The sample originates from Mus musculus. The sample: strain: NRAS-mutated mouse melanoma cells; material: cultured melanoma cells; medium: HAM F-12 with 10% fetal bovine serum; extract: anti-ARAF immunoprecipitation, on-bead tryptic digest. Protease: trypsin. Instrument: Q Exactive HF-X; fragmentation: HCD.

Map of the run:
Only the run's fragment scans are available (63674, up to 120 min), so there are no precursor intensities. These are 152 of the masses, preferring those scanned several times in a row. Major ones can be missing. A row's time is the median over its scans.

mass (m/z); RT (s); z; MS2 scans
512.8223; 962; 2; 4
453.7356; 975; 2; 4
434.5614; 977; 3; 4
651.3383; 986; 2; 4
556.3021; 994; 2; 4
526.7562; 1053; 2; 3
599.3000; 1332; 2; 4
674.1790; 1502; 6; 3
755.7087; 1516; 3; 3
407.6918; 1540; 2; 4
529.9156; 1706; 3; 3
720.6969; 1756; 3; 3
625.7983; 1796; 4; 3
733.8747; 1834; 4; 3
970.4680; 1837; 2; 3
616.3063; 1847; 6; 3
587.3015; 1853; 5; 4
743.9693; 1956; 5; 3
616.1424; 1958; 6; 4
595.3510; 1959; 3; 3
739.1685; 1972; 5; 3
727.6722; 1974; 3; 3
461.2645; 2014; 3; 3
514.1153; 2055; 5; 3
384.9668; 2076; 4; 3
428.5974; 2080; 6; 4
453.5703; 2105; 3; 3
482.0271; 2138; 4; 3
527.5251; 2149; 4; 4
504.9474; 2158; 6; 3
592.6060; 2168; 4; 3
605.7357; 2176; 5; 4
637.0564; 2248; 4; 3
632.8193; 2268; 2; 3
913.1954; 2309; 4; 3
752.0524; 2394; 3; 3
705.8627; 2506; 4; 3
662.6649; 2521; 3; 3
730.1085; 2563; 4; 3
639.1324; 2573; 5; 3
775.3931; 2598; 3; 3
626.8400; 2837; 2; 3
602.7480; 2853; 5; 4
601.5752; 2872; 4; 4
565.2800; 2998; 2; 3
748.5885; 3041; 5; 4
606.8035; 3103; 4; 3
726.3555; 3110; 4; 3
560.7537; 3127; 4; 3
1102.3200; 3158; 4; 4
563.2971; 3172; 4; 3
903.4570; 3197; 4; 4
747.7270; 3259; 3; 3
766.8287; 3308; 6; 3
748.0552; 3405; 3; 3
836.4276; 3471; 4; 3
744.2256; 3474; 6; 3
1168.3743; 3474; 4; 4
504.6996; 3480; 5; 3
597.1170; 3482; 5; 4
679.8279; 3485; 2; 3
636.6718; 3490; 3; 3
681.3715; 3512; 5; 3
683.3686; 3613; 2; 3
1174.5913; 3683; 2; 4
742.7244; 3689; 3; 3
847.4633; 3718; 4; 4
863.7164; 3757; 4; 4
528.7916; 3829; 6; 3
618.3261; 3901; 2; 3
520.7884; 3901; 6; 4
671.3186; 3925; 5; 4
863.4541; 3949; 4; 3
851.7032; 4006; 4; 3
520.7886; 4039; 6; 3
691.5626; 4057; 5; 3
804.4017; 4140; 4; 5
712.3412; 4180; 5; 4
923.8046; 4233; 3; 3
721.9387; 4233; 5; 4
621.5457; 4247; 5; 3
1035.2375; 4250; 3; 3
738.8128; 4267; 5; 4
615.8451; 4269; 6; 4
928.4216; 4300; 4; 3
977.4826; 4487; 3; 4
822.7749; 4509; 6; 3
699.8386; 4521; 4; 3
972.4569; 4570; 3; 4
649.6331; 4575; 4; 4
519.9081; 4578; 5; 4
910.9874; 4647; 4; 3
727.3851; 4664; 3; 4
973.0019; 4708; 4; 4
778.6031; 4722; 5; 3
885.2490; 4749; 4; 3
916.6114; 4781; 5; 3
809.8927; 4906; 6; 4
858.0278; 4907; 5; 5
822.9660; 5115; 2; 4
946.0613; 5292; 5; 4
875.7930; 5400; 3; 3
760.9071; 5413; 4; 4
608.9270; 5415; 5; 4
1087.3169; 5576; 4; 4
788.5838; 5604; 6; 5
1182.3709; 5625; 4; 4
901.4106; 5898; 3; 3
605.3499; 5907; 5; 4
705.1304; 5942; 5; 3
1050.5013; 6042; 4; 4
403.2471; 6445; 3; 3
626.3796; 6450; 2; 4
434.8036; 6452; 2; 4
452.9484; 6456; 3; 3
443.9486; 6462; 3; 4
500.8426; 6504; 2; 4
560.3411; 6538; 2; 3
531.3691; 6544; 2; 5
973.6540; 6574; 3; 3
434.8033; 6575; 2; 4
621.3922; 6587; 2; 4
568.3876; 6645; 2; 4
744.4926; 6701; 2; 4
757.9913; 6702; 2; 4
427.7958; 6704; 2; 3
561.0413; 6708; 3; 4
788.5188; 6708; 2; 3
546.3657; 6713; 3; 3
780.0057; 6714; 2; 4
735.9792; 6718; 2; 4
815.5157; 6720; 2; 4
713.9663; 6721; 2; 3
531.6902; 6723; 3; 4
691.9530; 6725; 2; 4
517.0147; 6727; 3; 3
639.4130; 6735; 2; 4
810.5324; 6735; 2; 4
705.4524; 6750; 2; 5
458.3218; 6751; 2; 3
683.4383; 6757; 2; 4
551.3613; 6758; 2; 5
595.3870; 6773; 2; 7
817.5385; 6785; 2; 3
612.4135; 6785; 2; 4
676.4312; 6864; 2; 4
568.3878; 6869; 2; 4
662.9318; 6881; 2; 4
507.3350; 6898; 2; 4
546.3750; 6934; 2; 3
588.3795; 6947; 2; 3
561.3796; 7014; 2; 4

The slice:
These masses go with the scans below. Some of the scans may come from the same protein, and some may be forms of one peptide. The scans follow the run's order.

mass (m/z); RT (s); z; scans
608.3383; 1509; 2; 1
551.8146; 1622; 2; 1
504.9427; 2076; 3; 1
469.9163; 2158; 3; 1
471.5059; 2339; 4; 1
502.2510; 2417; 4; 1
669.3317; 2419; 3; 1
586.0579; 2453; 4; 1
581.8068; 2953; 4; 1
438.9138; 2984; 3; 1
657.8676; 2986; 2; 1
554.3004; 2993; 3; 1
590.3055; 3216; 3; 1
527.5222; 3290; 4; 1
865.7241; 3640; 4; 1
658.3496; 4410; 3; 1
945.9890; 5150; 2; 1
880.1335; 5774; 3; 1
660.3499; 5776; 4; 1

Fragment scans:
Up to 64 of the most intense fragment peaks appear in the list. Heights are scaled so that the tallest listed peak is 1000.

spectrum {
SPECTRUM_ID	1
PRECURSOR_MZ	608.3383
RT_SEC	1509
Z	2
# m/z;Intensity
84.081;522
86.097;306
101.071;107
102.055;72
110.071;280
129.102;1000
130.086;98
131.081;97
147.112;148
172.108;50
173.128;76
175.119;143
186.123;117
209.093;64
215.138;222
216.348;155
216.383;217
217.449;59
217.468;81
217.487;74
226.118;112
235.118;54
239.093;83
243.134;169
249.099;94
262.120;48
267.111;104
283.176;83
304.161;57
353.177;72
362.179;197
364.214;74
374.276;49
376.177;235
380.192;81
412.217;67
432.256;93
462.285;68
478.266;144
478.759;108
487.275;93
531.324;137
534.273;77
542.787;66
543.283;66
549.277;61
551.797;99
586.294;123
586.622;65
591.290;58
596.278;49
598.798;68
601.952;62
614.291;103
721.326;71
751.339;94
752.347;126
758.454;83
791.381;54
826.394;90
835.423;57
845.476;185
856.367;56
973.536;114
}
Assignments: y1 (175.119), y2 (304.161), y3 (432.256), y4 (531.324), y6 (758.454), y7 (845.476), y8 (973.536), y8++ (487.275), y9++ (551.797), b2 (243.134), y8-H2O++ (478.266), y8-NH3++ (478.759), y9-H2O++ (542.787), y9-NH3++ (543.283), b3-H2O (353.177), a2 (215.138), imm K-NH3 (84.081), imm L/I (86.097), imm Q (101.071), imm E (102.055)
Call: LEQSNIVKER, probability 0.99
Protein: Peptidyl-prolyl cis-trans isomerase FKBP4 (Fkbp4, P30416)

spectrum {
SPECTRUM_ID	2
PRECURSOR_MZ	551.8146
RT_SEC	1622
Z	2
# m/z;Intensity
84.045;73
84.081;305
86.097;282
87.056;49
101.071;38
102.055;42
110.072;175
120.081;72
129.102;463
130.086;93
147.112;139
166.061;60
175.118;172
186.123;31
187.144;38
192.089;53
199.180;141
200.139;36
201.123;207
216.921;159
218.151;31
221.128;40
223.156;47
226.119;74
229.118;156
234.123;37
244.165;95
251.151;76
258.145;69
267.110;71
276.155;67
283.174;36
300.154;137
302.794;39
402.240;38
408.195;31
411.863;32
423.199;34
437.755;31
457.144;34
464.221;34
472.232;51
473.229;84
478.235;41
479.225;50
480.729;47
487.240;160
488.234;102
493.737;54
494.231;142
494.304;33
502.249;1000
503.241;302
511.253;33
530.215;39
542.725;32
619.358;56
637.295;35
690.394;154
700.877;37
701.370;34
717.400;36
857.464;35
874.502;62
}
Assignments: y1 (147.112), y5 (619.358), y6 (690.394), y7++ (402.240), y8 (874.502), y8++ (437.755), y9++ (494.304), b2 (229.118), b3 (300.154), y1-H2O (129.102), y1-NH3 (130.086), a2 (201.123), imm K-NH3 (84.081), imm L/I (86.097), imm N (87.056)
Call: DIAIATRNTK, probability 0.90
Protein: ATPase family AAA domain-containing protein 3A (Atad3a, Q925I1)

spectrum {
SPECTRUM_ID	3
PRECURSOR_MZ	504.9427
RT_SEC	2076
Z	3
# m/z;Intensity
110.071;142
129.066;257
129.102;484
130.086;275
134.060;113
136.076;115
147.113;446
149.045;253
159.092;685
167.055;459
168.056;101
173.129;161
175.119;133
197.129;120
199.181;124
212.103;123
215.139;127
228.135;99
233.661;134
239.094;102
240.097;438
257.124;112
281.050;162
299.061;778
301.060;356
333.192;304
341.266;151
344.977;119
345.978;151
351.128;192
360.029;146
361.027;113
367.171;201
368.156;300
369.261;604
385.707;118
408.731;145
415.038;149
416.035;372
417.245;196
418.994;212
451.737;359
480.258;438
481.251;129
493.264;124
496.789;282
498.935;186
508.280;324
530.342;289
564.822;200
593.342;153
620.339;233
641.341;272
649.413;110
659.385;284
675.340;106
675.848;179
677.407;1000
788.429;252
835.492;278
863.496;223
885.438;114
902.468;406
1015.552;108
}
Assignments: y1 (147.113), y4 (530.342), y5 (659.385), y6 (788.429), y7 (902.468), y7++ (451.737), y8 (1015.552), y8++ (508.280), y9++ (564.822), b2 (257.124), y1-H2O (129.102), y1-NH3 (130.086), y6-H2O++ (385.707), y7-NH3 (885.438), y10-NH3++ (620.339), b2-NH3 (240.097), b3-H2O (367.171), b3-NH3 (368.156), b4-H2O (480.258), b5-H2O (593.342), b11-NH3++ (675.340), p-H2O+++ (498.935)
Call: QQQLLNEENLRK, probability 0.99
Protein: ATPase family AAA domain-containing protein 3A (Atad3a, Q925I1)

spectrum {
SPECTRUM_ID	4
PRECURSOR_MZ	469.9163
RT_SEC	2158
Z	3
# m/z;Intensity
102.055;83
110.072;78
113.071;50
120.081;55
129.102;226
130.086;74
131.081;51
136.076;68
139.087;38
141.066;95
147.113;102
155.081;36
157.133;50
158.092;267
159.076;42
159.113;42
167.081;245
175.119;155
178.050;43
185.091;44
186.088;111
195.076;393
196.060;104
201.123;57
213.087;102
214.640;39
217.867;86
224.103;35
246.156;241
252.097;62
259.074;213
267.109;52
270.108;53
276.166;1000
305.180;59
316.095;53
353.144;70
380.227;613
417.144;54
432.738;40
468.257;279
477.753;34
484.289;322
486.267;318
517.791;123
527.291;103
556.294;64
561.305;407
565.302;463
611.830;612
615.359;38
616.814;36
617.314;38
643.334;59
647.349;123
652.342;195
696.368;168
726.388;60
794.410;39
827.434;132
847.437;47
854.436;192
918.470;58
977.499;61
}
Assignments: y1 (175.119), y2 (246.156), y7++ (432.738), y8++ (468.257), y9++ (517.791), y10++ (561.305), y11++ (611.830), y12++ (647.349), b2 (186.088), b12++ (617.314), y7-NH3 (847.437), b3-NH3 (270.108), a2 (158.092), imm E (102.055), imm Y (136.076)
Call: NATSVAGRYIEAR, probability 0.99
Protein: ATPase family AAA domain-containing protein 3A (Atad3a, Q925I1)

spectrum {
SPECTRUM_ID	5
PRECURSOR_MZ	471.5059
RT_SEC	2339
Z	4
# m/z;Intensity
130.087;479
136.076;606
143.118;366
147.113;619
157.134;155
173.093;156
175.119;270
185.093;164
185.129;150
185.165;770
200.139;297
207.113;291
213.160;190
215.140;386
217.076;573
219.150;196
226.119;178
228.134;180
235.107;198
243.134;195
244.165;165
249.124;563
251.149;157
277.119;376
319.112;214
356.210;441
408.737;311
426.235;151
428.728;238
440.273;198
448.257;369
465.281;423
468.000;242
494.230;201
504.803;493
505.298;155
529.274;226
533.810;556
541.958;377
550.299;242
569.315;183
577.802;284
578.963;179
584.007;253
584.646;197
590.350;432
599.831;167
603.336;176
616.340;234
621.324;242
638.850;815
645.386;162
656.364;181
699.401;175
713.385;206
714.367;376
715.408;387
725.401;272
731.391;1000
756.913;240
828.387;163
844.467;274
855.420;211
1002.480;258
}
Assignments: y1 (147.113), y9++ (550.299), y10++ (599.831), y13++ (756.913), b2 (243.134), y1-NH3 (130.087), a2 (215.140), imm Y (136.076)
Call: LEQSNIVKERGTAYFK, probability 0.90
Protein: Peptidyl-prolyl cis-trans isomerase FKBP4 (Fkbp4, P30416)

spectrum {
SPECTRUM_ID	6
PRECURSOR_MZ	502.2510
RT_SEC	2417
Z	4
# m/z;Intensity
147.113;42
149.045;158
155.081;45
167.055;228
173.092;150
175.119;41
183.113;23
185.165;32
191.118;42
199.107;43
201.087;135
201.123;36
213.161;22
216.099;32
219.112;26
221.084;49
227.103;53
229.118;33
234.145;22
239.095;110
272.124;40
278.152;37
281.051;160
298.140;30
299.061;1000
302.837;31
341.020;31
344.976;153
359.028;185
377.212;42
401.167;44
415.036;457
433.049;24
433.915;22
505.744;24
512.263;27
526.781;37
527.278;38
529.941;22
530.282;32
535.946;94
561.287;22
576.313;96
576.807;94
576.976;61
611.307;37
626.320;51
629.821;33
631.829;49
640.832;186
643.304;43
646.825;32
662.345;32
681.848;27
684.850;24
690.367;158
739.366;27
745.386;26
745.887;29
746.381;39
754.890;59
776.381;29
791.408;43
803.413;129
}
Assignments: y1 (147.113), y2 (234.145), y8++ (526.781), y9++ (576.313), y10++ (640.832), y11++ (690.367), y12++ (754.890), y13++ (803.413), y13+++ (535.946), b2 (201.087), b3 (272.124), b4 (401.167), y10-H2O++ (631.829), y11-NH3++ (681.848), y12-H2O++ (745.887), y12-NH3++ (746.381), a2 (173.092), int. AEP (298.140), y8++ isotope (527.278)
Call: AEAEPEVEVEVYRRDSK, probability 0.99
Protein: Uncharacterized protein KIAA0930 homolog (Q3UE31)

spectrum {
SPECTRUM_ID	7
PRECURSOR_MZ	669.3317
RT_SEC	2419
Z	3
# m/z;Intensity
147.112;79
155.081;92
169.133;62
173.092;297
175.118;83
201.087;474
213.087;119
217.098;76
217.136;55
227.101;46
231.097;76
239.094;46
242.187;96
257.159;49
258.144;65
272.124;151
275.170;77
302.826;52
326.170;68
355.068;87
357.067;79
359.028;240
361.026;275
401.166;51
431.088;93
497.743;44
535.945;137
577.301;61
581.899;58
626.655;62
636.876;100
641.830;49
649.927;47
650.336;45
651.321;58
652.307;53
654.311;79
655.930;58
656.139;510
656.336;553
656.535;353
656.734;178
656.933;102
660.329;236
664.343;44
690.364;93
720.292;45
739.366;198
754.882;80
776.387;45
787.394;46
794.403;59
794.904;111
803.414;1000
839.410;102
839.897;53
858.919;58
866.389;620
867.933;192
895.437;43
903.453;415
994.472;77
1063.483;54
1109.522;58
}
The same neutral mass as scan 6, at another charge and at about the same time. Recurring here: that scan's b2, b3, b4, y1, y11++, y12++ and y13++.
Assignments: y1 (147.112), y11++ (690.364), y12++ (754.882), y13++ (803.414), y14++ (867.933), y15++ (903.453), b2 (201.087), b3 (272.124), b4 (401.166), y13-H2O++ (794.403), y13-NH3++ (794.904), a2 (173.092), int. PEV (326.170)
Call: AEAEPEVEVEVYRRDSK, probability 0.90
Protein: Uncharacterized protein KIAA0930 homolog (Q3UE31)

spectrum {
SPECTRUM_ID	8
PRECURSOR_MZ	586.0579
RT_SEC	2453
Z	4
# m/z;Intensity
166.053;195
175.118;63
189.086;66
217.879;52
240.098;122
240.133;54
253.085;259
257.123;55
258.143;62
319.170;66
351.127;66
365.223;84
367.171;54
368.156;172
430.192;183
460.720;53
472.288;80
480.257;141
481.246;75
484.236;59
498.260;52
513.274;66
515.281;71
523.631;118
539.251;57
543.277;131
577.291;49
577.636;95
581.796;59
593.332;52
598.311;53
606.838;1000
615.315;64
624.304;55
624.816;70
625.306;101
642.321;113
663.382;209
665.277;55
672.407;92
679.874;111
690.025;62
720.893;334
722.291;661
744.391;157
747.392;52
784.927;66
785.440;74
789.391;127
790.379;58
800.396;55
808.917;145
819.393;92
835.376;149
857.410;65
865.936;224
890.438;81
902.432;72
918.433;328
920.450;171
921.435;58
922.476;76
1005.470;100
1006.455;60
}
Relative to scan 3, this peptide measures about 828.40 Da heavier. Shared peaks include scan 3's b2. Shifted by that mass, divided by the ion's charge: that scan's y7++ to 865.936 (y14++ here), y8++ to 922.476 (y15++ here).
Assignments: y11++ (679.874), y12++ (744.391), y13++ (808.917), y14++ (865.936), y14+++ (577.636), y15++ (922.476), y15+++ (615.315), b2 (257.123), b4 (498.260), y2-NH3 (258.143), y13-NH3++ (800.396), y14-NH3++ (857.410), b2-NH3 (240.098), b3-H2O (367.171), b3-NH3 (368.156), b4-H2O (480.257), b4-NH3 (481.246), b5-H2O (593.332), p-NH3++++ (581.796)
Call: QQQLLNEENLRKQEESVQK, probability 0.90
Protein: ATPase family AAA domain-containing protein 3A (Atad3a, Q925I1)
Likely interfering peptide: QRIDEFESM[+15.9949] (2+, m/z 585.76): y1 (166.053), y2 (253.085), b4 (513.274), b5 (642.321), b6 (789.391), b7 (918.433)

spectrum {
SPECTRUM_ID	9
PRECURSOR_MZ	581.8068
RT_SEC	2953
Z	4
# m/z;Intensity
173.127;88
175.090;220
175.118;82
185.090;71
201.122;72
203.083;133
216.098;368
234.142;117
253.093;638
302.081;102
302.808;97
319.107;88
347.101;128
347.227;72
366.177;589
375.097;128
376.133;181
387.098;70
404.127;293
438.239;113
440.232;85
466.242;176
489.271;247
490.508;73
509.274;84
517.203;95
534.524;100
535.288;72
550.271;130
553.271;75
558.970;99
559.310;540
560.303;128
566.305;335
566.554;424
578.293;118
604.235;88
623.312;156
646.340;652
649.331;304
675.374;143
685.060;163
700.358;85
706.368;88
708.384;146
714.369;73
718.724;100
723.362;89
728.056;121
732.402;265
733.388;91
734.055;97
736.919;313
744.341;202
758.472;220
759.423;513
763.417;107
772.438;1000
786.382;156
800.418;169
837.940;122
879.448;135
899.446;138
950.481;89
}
Assignments: y1 (175.118), y4 (489.271), y6 (675.374), y7 (732.402), y8 (879.448), y8++ (440.232), y9 (950.481), y12++ (649.331), y19++++ (535.288), b6 (623.312), b7 (786.382), b8 (899.446), b13++ (723.362), b13-H2O++ (714.369)
Call: GEHSIVYLKPSYAFGSVGKER, probability 0.90
Protein: Peptidyl-prolyl cis-trans isomerase FKBP4 (Fkbp4, P30416)

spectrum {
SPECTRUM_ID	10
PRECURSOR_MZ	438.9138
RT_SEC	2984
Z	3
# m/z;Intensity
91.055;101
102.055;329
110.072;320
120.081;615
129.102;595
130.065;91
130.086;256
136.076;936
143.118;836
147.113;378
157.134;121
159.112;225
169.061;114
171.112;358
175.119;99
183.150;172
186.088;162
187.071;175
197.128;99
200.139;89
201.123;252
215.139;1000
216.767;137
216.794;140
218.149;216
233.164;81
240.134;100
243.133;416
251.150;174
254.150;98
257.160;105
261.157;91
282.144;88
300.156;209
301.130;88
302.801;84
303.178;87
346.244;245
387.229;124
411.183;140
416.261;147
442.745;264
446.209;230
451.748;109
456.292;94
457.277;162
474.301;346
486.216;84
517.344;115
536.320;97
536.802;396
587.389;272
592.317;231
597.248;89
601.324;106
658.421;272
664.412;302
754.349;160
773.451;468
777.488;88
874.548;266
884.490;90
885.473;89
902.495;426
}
Assignments: y1 (147.113), y2 (218.149), y3 (346.244), y4 (474.301), y5 (587.389), y6 (658.421), y7 (773.451), y7++ (387.229), y8 (902.495), y8++ (451.748), y10++ (536.802), y11++ (601.324), b2 (243.133), b3 (300.156), y1-H2O (129.102), y1-NH3 (130.086), y2-H2O (200.139), y2-NH3 (201.123), y4-H2O (456.292), y4-NH3 (457.277), y8-H2O (884.490), y8-NH3 (885.473), y8-H2O++ (442.745), y11-H2O++ (592.317), b3-H2O (282.144), a2 (215.139), int. GL-CO (143.118), int. EG-H2O (169.061), int. GL (171.112), int. EG (187.071), int. QK (257.160), imm E (102.055)
Call: LEGLEDALQKAK, probability 0.99
Protein: Keratin, type II cytoskeletal 6A (KRT6A, P02538, Homo sapiens) (or a close relative), a common contaminant

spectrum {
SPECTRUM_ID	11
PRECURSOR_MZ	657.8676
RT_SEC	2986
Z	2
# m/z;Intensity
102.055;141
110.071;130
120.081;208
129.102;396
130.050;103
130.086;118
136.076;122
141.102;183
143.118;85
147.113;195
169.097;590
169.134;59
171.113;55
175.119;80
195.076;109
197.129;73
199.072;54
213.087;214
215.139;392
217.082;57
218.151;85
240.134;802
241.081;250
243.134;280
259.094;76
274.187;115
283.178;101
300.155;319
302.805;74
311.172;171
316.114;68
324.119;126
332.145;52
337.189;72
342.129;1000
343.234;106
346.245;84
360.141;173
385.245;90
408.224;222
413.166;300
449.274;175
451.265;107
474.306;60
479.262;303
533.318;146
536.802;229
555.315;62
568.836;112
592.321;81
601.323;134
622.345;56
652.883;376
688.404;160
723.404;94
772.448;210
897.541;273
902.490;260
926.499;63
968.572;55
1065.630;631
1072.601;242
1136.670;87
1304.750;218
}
The same neutral mass as scan 10, in a different charge state and at about the same time. The peaks in common include that scan's b3, y1, y2, y3, y4, y8, y10++ and y11++.
Assignments: y1 (147.113), y2 (218.151), y3 (346.245), y4 (474.306), y8 (902.490), y10 (1072.601), y10++ (536.802), y11++ (601.323), b2 (243.134), b3 (300.155), y1-H2O (129.102), y1-NH3 (130.086), y11-H2O++ (592.321), a2 (215.139), int. EDA (316.114), imm E (102.055)
Call: LEGLEDALQKAK, probability 0.99
Protein: Keratin, type II cytoskeletal 6A (KRT6A, P02538, Homo sapiens) (or a close relative), a common contaminant

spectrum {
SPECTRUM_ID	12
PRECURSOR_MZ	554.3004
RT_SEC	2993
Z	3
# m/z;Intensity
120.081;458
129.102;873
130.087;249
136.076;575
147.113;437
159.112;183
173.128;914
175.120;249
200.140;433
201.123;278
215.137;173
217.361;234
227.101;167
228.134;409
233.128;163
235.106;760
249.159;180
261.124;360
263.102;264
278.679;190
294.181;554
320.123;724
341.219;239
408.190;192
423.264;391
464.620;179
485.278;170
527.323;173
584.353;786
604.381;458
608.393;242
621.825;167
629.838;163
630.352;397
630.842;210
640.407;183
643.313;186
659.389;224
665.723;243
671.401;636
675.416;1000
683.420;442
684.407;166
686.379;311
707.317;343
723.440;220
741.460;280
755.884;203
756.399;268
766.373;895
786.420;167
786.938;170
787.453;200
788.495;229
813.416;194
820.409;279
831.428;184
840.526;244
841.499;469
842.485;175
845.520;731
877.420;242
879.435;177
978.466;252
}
Assignments: y1 (147.113), y5 (707.317), y6 (820.409), y7 (877.420), y8 (978.466), b2 (228.134), b4 (485.278), b5 (584.353), b6 (683.420), b8 (841.499), y1-H2O (129.102), y1-NH3 (130.087), y6-CH4SO (756.399), a2 (200.140), imm F (120.081)
Call: NIRTVVTGIEM[+15.9949]FHK, probability 0.98
Protein: Elongation factor Tu, mitochondrial (Tufm, Q8BFR5)

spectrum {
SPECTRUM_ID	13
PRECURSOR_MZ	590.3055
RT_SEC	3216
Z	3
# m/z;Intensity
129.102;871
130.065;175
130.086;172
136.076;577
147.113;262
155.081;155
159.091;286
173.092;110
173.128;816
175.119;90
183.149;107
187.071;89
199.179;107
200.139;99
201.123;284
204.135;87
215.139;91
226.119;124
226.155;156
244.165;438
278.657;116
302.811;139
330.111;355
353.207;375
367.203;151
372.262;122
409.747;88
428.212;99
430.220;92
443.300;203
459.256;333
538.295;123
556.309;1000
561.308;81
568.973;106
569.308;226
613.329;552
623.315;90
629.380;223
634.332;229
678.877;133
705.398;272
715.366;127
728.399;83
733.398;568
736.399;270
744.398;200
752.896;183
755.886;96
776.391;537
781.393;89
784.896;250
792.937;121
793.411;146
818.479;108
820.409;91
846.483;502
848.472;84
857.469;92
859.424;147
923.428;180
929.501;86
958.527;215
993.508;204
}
Assignments: y1 (147.113), y2 (204.135), y5 (459.256), y6 (556.309), y6++ (278.657), y7 (613.329), y8 (776.391), y9 (923.428), y14++ (784.896), b2 (201.123), b5 (634.332), b6 (733.398), b6++ (367.203), b7 (846.483), b8 (993.508), y1-H2O (129.102), y1-NH3 (130.086), y4-NH3++ (173.092), y6-H2O (538.295), y9-CH4SO (859.424), y14-CH4SO++ (752.896), a2 (173.128), a6 (705.398), p-CH4SO+++ (568.973), int. GP (155.081), imm Y (136.076)
Call: SLYRNVLM[+15.9949]YGPPGTGK, probability 0.99
Protein: ATPase family AAA domain-containing protein 3A (Atad3a, Q925I1)
Likely interfering peptide: EAM[+15.9949]EDGEIDGNKVTLDWAKPK (4+, m/z 591.29): y2 (244.165), y3 (372.262), y4 (443.300), y5 (629.380), y6 (744.398)

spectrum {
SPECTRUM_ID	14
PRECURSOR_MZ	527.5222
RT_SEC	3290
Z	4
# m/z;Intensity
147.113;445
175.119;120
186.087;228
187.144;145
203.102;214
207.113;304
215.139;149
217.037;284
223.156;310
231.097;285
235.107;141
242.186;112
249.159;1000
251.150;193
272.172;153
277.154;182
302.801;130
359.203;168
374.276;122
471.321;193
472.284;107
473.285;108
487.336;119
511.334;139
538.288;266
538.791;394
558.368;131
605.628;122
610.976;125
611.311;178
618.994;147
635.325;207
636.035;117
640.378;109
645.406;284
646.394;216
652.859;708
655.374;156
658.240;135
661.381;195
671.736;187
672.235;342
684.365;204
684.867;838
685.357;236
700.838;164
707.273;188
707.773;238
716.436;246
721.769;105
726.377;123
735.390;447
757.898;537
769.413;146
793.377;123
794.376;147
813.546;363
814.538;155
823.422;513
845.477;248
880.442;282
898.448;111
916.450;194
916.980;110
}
Assignments: y1 (147.113), y3 (374.276), y4 (511.334), y5 (640.378), y6 (769.413), y11++ (684.365), y12++ (757.898), y13++ (823.422), y14++ (880.442), y15+++ (610.976), b2 (277.154), a2 (249.159), y15+++ isotope (611.311)
Call: LYANMFERLAEEEHKVK, probability 0.99
Protein: Peptidyl-prolyl cis-trans isomerase FKBP4 (Fkbp4, P30416)

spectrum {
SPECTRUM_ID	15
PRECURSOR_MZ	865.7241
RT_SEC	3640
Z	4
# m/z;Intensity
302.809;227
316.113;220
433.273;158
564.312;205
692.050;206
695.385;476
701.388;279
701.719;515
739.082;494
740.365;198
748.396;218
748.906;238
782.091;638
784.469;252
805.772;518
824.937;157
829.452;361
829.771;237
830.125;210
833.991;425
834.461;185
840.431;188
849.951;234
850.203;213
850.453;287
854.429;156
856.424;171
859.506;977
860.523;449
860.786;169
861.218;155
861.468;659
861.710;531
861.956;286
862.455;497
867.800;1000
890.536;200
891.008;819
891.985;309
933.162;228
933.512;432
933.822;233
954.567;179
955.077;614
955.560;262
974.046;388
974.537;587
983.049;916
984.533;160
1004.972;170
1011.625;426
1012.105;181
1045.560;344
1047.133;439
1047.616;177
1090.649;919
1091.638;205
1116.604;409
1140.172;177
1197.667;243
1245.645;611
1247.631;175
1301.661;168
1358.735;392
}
Assignments: -
Call: no reliable match

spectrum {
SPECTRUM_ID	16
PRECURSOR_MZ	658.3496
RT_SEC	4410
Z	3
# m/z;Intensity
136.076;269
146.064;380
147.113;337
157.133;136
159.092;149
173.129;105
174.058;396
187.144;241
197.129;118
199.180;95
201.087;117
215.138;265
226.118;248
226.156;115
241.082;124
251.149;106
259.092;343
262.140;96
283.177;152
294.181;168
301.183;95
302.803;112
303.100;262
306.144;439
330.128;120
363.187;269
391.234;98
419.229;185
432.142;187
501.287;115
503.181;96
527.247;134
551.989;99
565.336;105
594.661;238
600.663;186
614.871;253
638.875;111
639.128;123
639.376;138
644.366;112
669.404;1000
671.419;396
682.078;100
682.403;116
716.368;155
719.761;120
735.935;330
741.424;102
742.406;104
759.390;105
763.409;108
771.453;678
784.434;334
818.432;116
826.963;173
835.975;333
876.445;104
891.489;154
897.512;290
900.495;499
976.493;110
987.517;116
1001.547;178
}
Assignments: y1 (147.113), y2 (262.140), y3 (363.187), y9++ (501.287), y10++ (565.336), y11++ (614.871), y12++ (671.419), y13++ (735.935), y14++ (771.453), y15++ (835.975), y16++ (900.495), y16+++ (600.663), b1 (174.058), b2 (303.100), b3 (432.142), b4 (503.181), y15-H2O++ (826.963), y16-H2O++ (891.489), a1 (146.064), int. EEA (330.128)
Call: [+42.0106]-MEEAELVKGRLQAITDK, probability 0.99
Protein: Palmdelphin (Palmd, Q9JHU2)

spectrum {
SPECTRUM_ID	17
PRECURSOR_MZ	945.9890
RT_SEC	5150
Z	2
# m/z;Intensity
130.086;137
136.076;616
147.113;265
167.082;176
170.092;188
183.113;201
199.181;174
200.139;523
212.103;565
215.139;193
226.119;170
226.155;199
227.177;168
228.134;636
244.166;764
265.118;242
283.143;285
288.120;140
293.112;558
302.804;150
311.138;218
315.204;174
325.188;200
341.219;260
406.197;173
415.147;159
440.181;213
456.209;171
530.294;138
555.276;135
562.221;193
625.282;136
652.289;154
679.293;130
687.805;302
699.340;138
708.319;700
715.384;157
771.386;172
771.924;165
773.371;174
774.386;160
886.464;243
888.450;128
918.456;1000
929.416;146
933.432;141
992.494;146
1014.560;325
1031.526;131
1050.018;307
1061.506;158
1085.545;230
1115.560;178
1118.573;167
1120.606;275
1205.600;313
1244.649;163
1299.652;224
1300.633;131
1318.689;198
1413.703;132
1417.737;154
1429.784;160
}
Assignments: y1 (147.113), y6 (708.319), y8 (918.456), y10 (1118.573), y11 (1205.600), y12 (1318.689), b3 (288.120), y1-NH3 (130.086), y17-H2O++ (886.464), b5-H2O (456.209), b6-H2O (555.276), int. PSDD (415.147), int. PLPSDD (625.282)
Call: TGESVVLSSIPLPSDDFK, probability 0.99
Protein: Palmdelphin (Palmd, Q9JHU2)

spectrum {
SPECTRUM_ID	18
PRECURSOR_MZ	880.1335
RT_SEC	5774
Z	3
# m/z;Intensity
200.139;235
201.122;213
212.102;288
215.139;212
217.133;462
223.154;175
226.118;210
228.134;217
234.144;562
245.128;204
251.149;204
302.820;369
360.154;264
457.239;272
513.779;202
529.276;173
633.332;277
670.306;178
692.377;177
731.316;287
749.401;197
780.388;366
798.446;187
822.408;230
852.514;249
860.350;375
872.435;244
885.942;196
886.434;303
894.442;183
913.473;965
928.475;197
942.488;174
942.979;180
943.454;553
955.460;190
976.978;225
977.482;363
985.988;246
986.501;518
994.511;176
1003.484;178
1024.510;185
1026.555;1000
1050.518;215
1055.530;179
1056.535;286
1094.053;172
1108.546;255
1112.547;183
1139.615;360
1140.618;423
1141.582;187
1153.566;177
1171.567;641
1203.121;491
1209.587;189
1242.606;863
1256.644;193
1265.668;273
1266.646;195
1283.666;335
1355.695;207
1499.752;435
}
Assignments: y2 (234.144), y6 (633.332), y7 (780.388), y8 (943.454), y9 (1056.535), y10 (1171.567), y11 (1242.606), y12 (1355.695), y14 (1499.752), b2 (201.122), b7 (798.446), b8 (913.473), b8++ (457.239), b9 (1026.555), b9++ (513.779), b22++ (1203.121), y10-H2O (1153.566), b12-H2O (1265.668), b12-NH3 (1266.646), b18-H2O++ (994.511)
Call: SLLRDNVDLLGSLADLYFRAGDSK, probability 0.99
Protein: Anaphase-promoting complex subunit 7 (Anapc7, Q9WVM3)

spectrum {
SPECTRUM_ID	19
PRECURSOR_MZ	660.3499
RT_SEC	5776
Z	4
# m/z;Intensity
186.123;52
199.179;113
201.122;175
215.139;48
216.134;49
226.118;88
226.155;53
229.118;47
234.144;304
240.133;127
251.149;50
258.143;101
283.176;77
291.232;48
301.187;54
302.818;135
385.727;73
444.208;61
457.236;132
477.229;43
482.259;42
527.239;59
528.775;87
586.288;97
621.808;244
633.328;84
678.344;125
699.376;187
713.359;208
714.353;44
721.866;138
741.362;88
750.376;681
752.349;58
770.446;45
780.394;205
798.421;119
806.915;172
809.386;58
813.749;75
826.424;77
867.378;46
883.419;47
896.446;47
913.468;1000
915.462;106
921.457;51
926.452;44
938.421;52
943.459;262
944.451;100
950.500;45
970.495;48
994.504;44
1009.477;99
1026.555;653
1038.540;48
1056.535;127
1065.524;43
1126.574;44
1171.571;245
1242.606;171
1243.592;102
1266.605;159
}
Same neutral mass as scan 18, in a different charge state and at about the same time. Recurring here: scan 18's b9, y2, y6, y7, y8, y9, y10 and y11.
Assignments: y2 (234.144), y5 (477.229), y6 (633.328), y7 (780.394), y8 (943.459), y9 (1056.535), y9++ (528.775), y10 (1171.571), y10++ (586.288), y11 (1242.606), y11++ (621.808), y12++ (678.344), y13++ (721.866), y14++ (750.376), y15++ (806.915), y18++ (970.495), b2 (201.122), b6 (699.376), b8 (913.468), b8++ (457.236), b9 (1026.555), y2-H2O (216.134), y9-H2O (1038.540), y13-NH3++ (713.359), y14-H2O++ (741.362), b8-NH3 (896.446), int. DL (229.118), int. LGS-H2O (240.133), int. LGS (258.143)
Call: SLLRDNVDLLGSLADLYFRAGDSK, probability 0.99
Protein: Anaphase-promoting complex subunit 7 (Anapc7, Q9WVM3)

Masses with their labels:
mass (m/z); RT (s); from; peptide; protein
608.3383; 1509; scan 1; LEQSNIVKER; Fkbp4
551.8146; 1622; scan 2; DIAIATRNTK; Atad3a
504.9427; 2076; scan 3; QQQLLNEENLRK; Atad3a
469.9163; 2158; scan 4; NATSVAGRYIEAR; Atad3a
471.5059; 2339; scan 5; LEQSNIVKERGTAYFK; Fkbp4
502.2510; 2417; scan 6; AEAEPEVEVEVYRRDSK; Uncharacterized protein KIAA0930 homolog (Q3UE31)
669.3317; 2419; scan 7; AEAEPEVEVEVYRRDSK; Uncharacterized protein KIAA0930 homolog (Q3UE31)
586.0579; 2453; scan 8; QQQLLNEENLRKQEESVQK; Atad3a
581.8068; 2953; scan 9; GEHSIVYLKPSYAFGSVGKER; Fkbp4
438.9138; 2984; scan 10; LEGLEDALQKAK; KRT6A of Homo sapiens (or a close relative), a contaminant
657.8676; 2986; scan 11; LEGLEDALQKAK; KRT6A of Homo sapiens (or a close relative), a contaminant
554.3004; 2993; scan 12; NIRTVVTGIEM[+15.9949]FHK; Tufm
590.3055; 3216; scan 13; SLYRNVLM[+15.9949]YGPPGTGK; Atad3a
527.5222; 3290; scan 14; LYANMFERLAEEEHKVK; Fkbp4
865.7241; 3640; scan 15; unknown; -
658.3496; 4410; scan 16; [+42.0106]-MEEAELVKGRLQAITDK; Palmd
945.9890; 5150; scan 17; TGESVVLSSIPLPSDDFK; Palmd
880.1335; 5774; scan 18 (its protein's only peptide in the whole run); SLLRDNVDLLGSLADLYFRAGDSK; Anapc7 (rests on one peptide)
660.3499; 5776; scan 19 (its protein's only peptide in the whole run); SLLRDNVDLLGSLADLYFRAGDSK; Anapc7 (rests on one peptide)

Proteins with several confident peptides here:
- Scans 1, 5, 9 and 14: 4 peptides of Peptidyl-prolyl cis-trans isomerase FKBP4 (Fkbp4, P30416). These scans cover residues 214-234, 267-282 and 410-426 of its 458 residues.
- Scans 2, 3, 4, 8 and 13: 5 peptides of ATPase family AAA domain-containing protein 3A (Atad3a, Q925I1). These scans cover residues 146-164, 265-277, 329-338 and 342-357 of its 591 residues.
- Scans 16 and 17: 2 peptides of Palmdelphin (Palmd, Q9JHU2). These scans cover residues 1-17 and 185-202 of its 551 residues.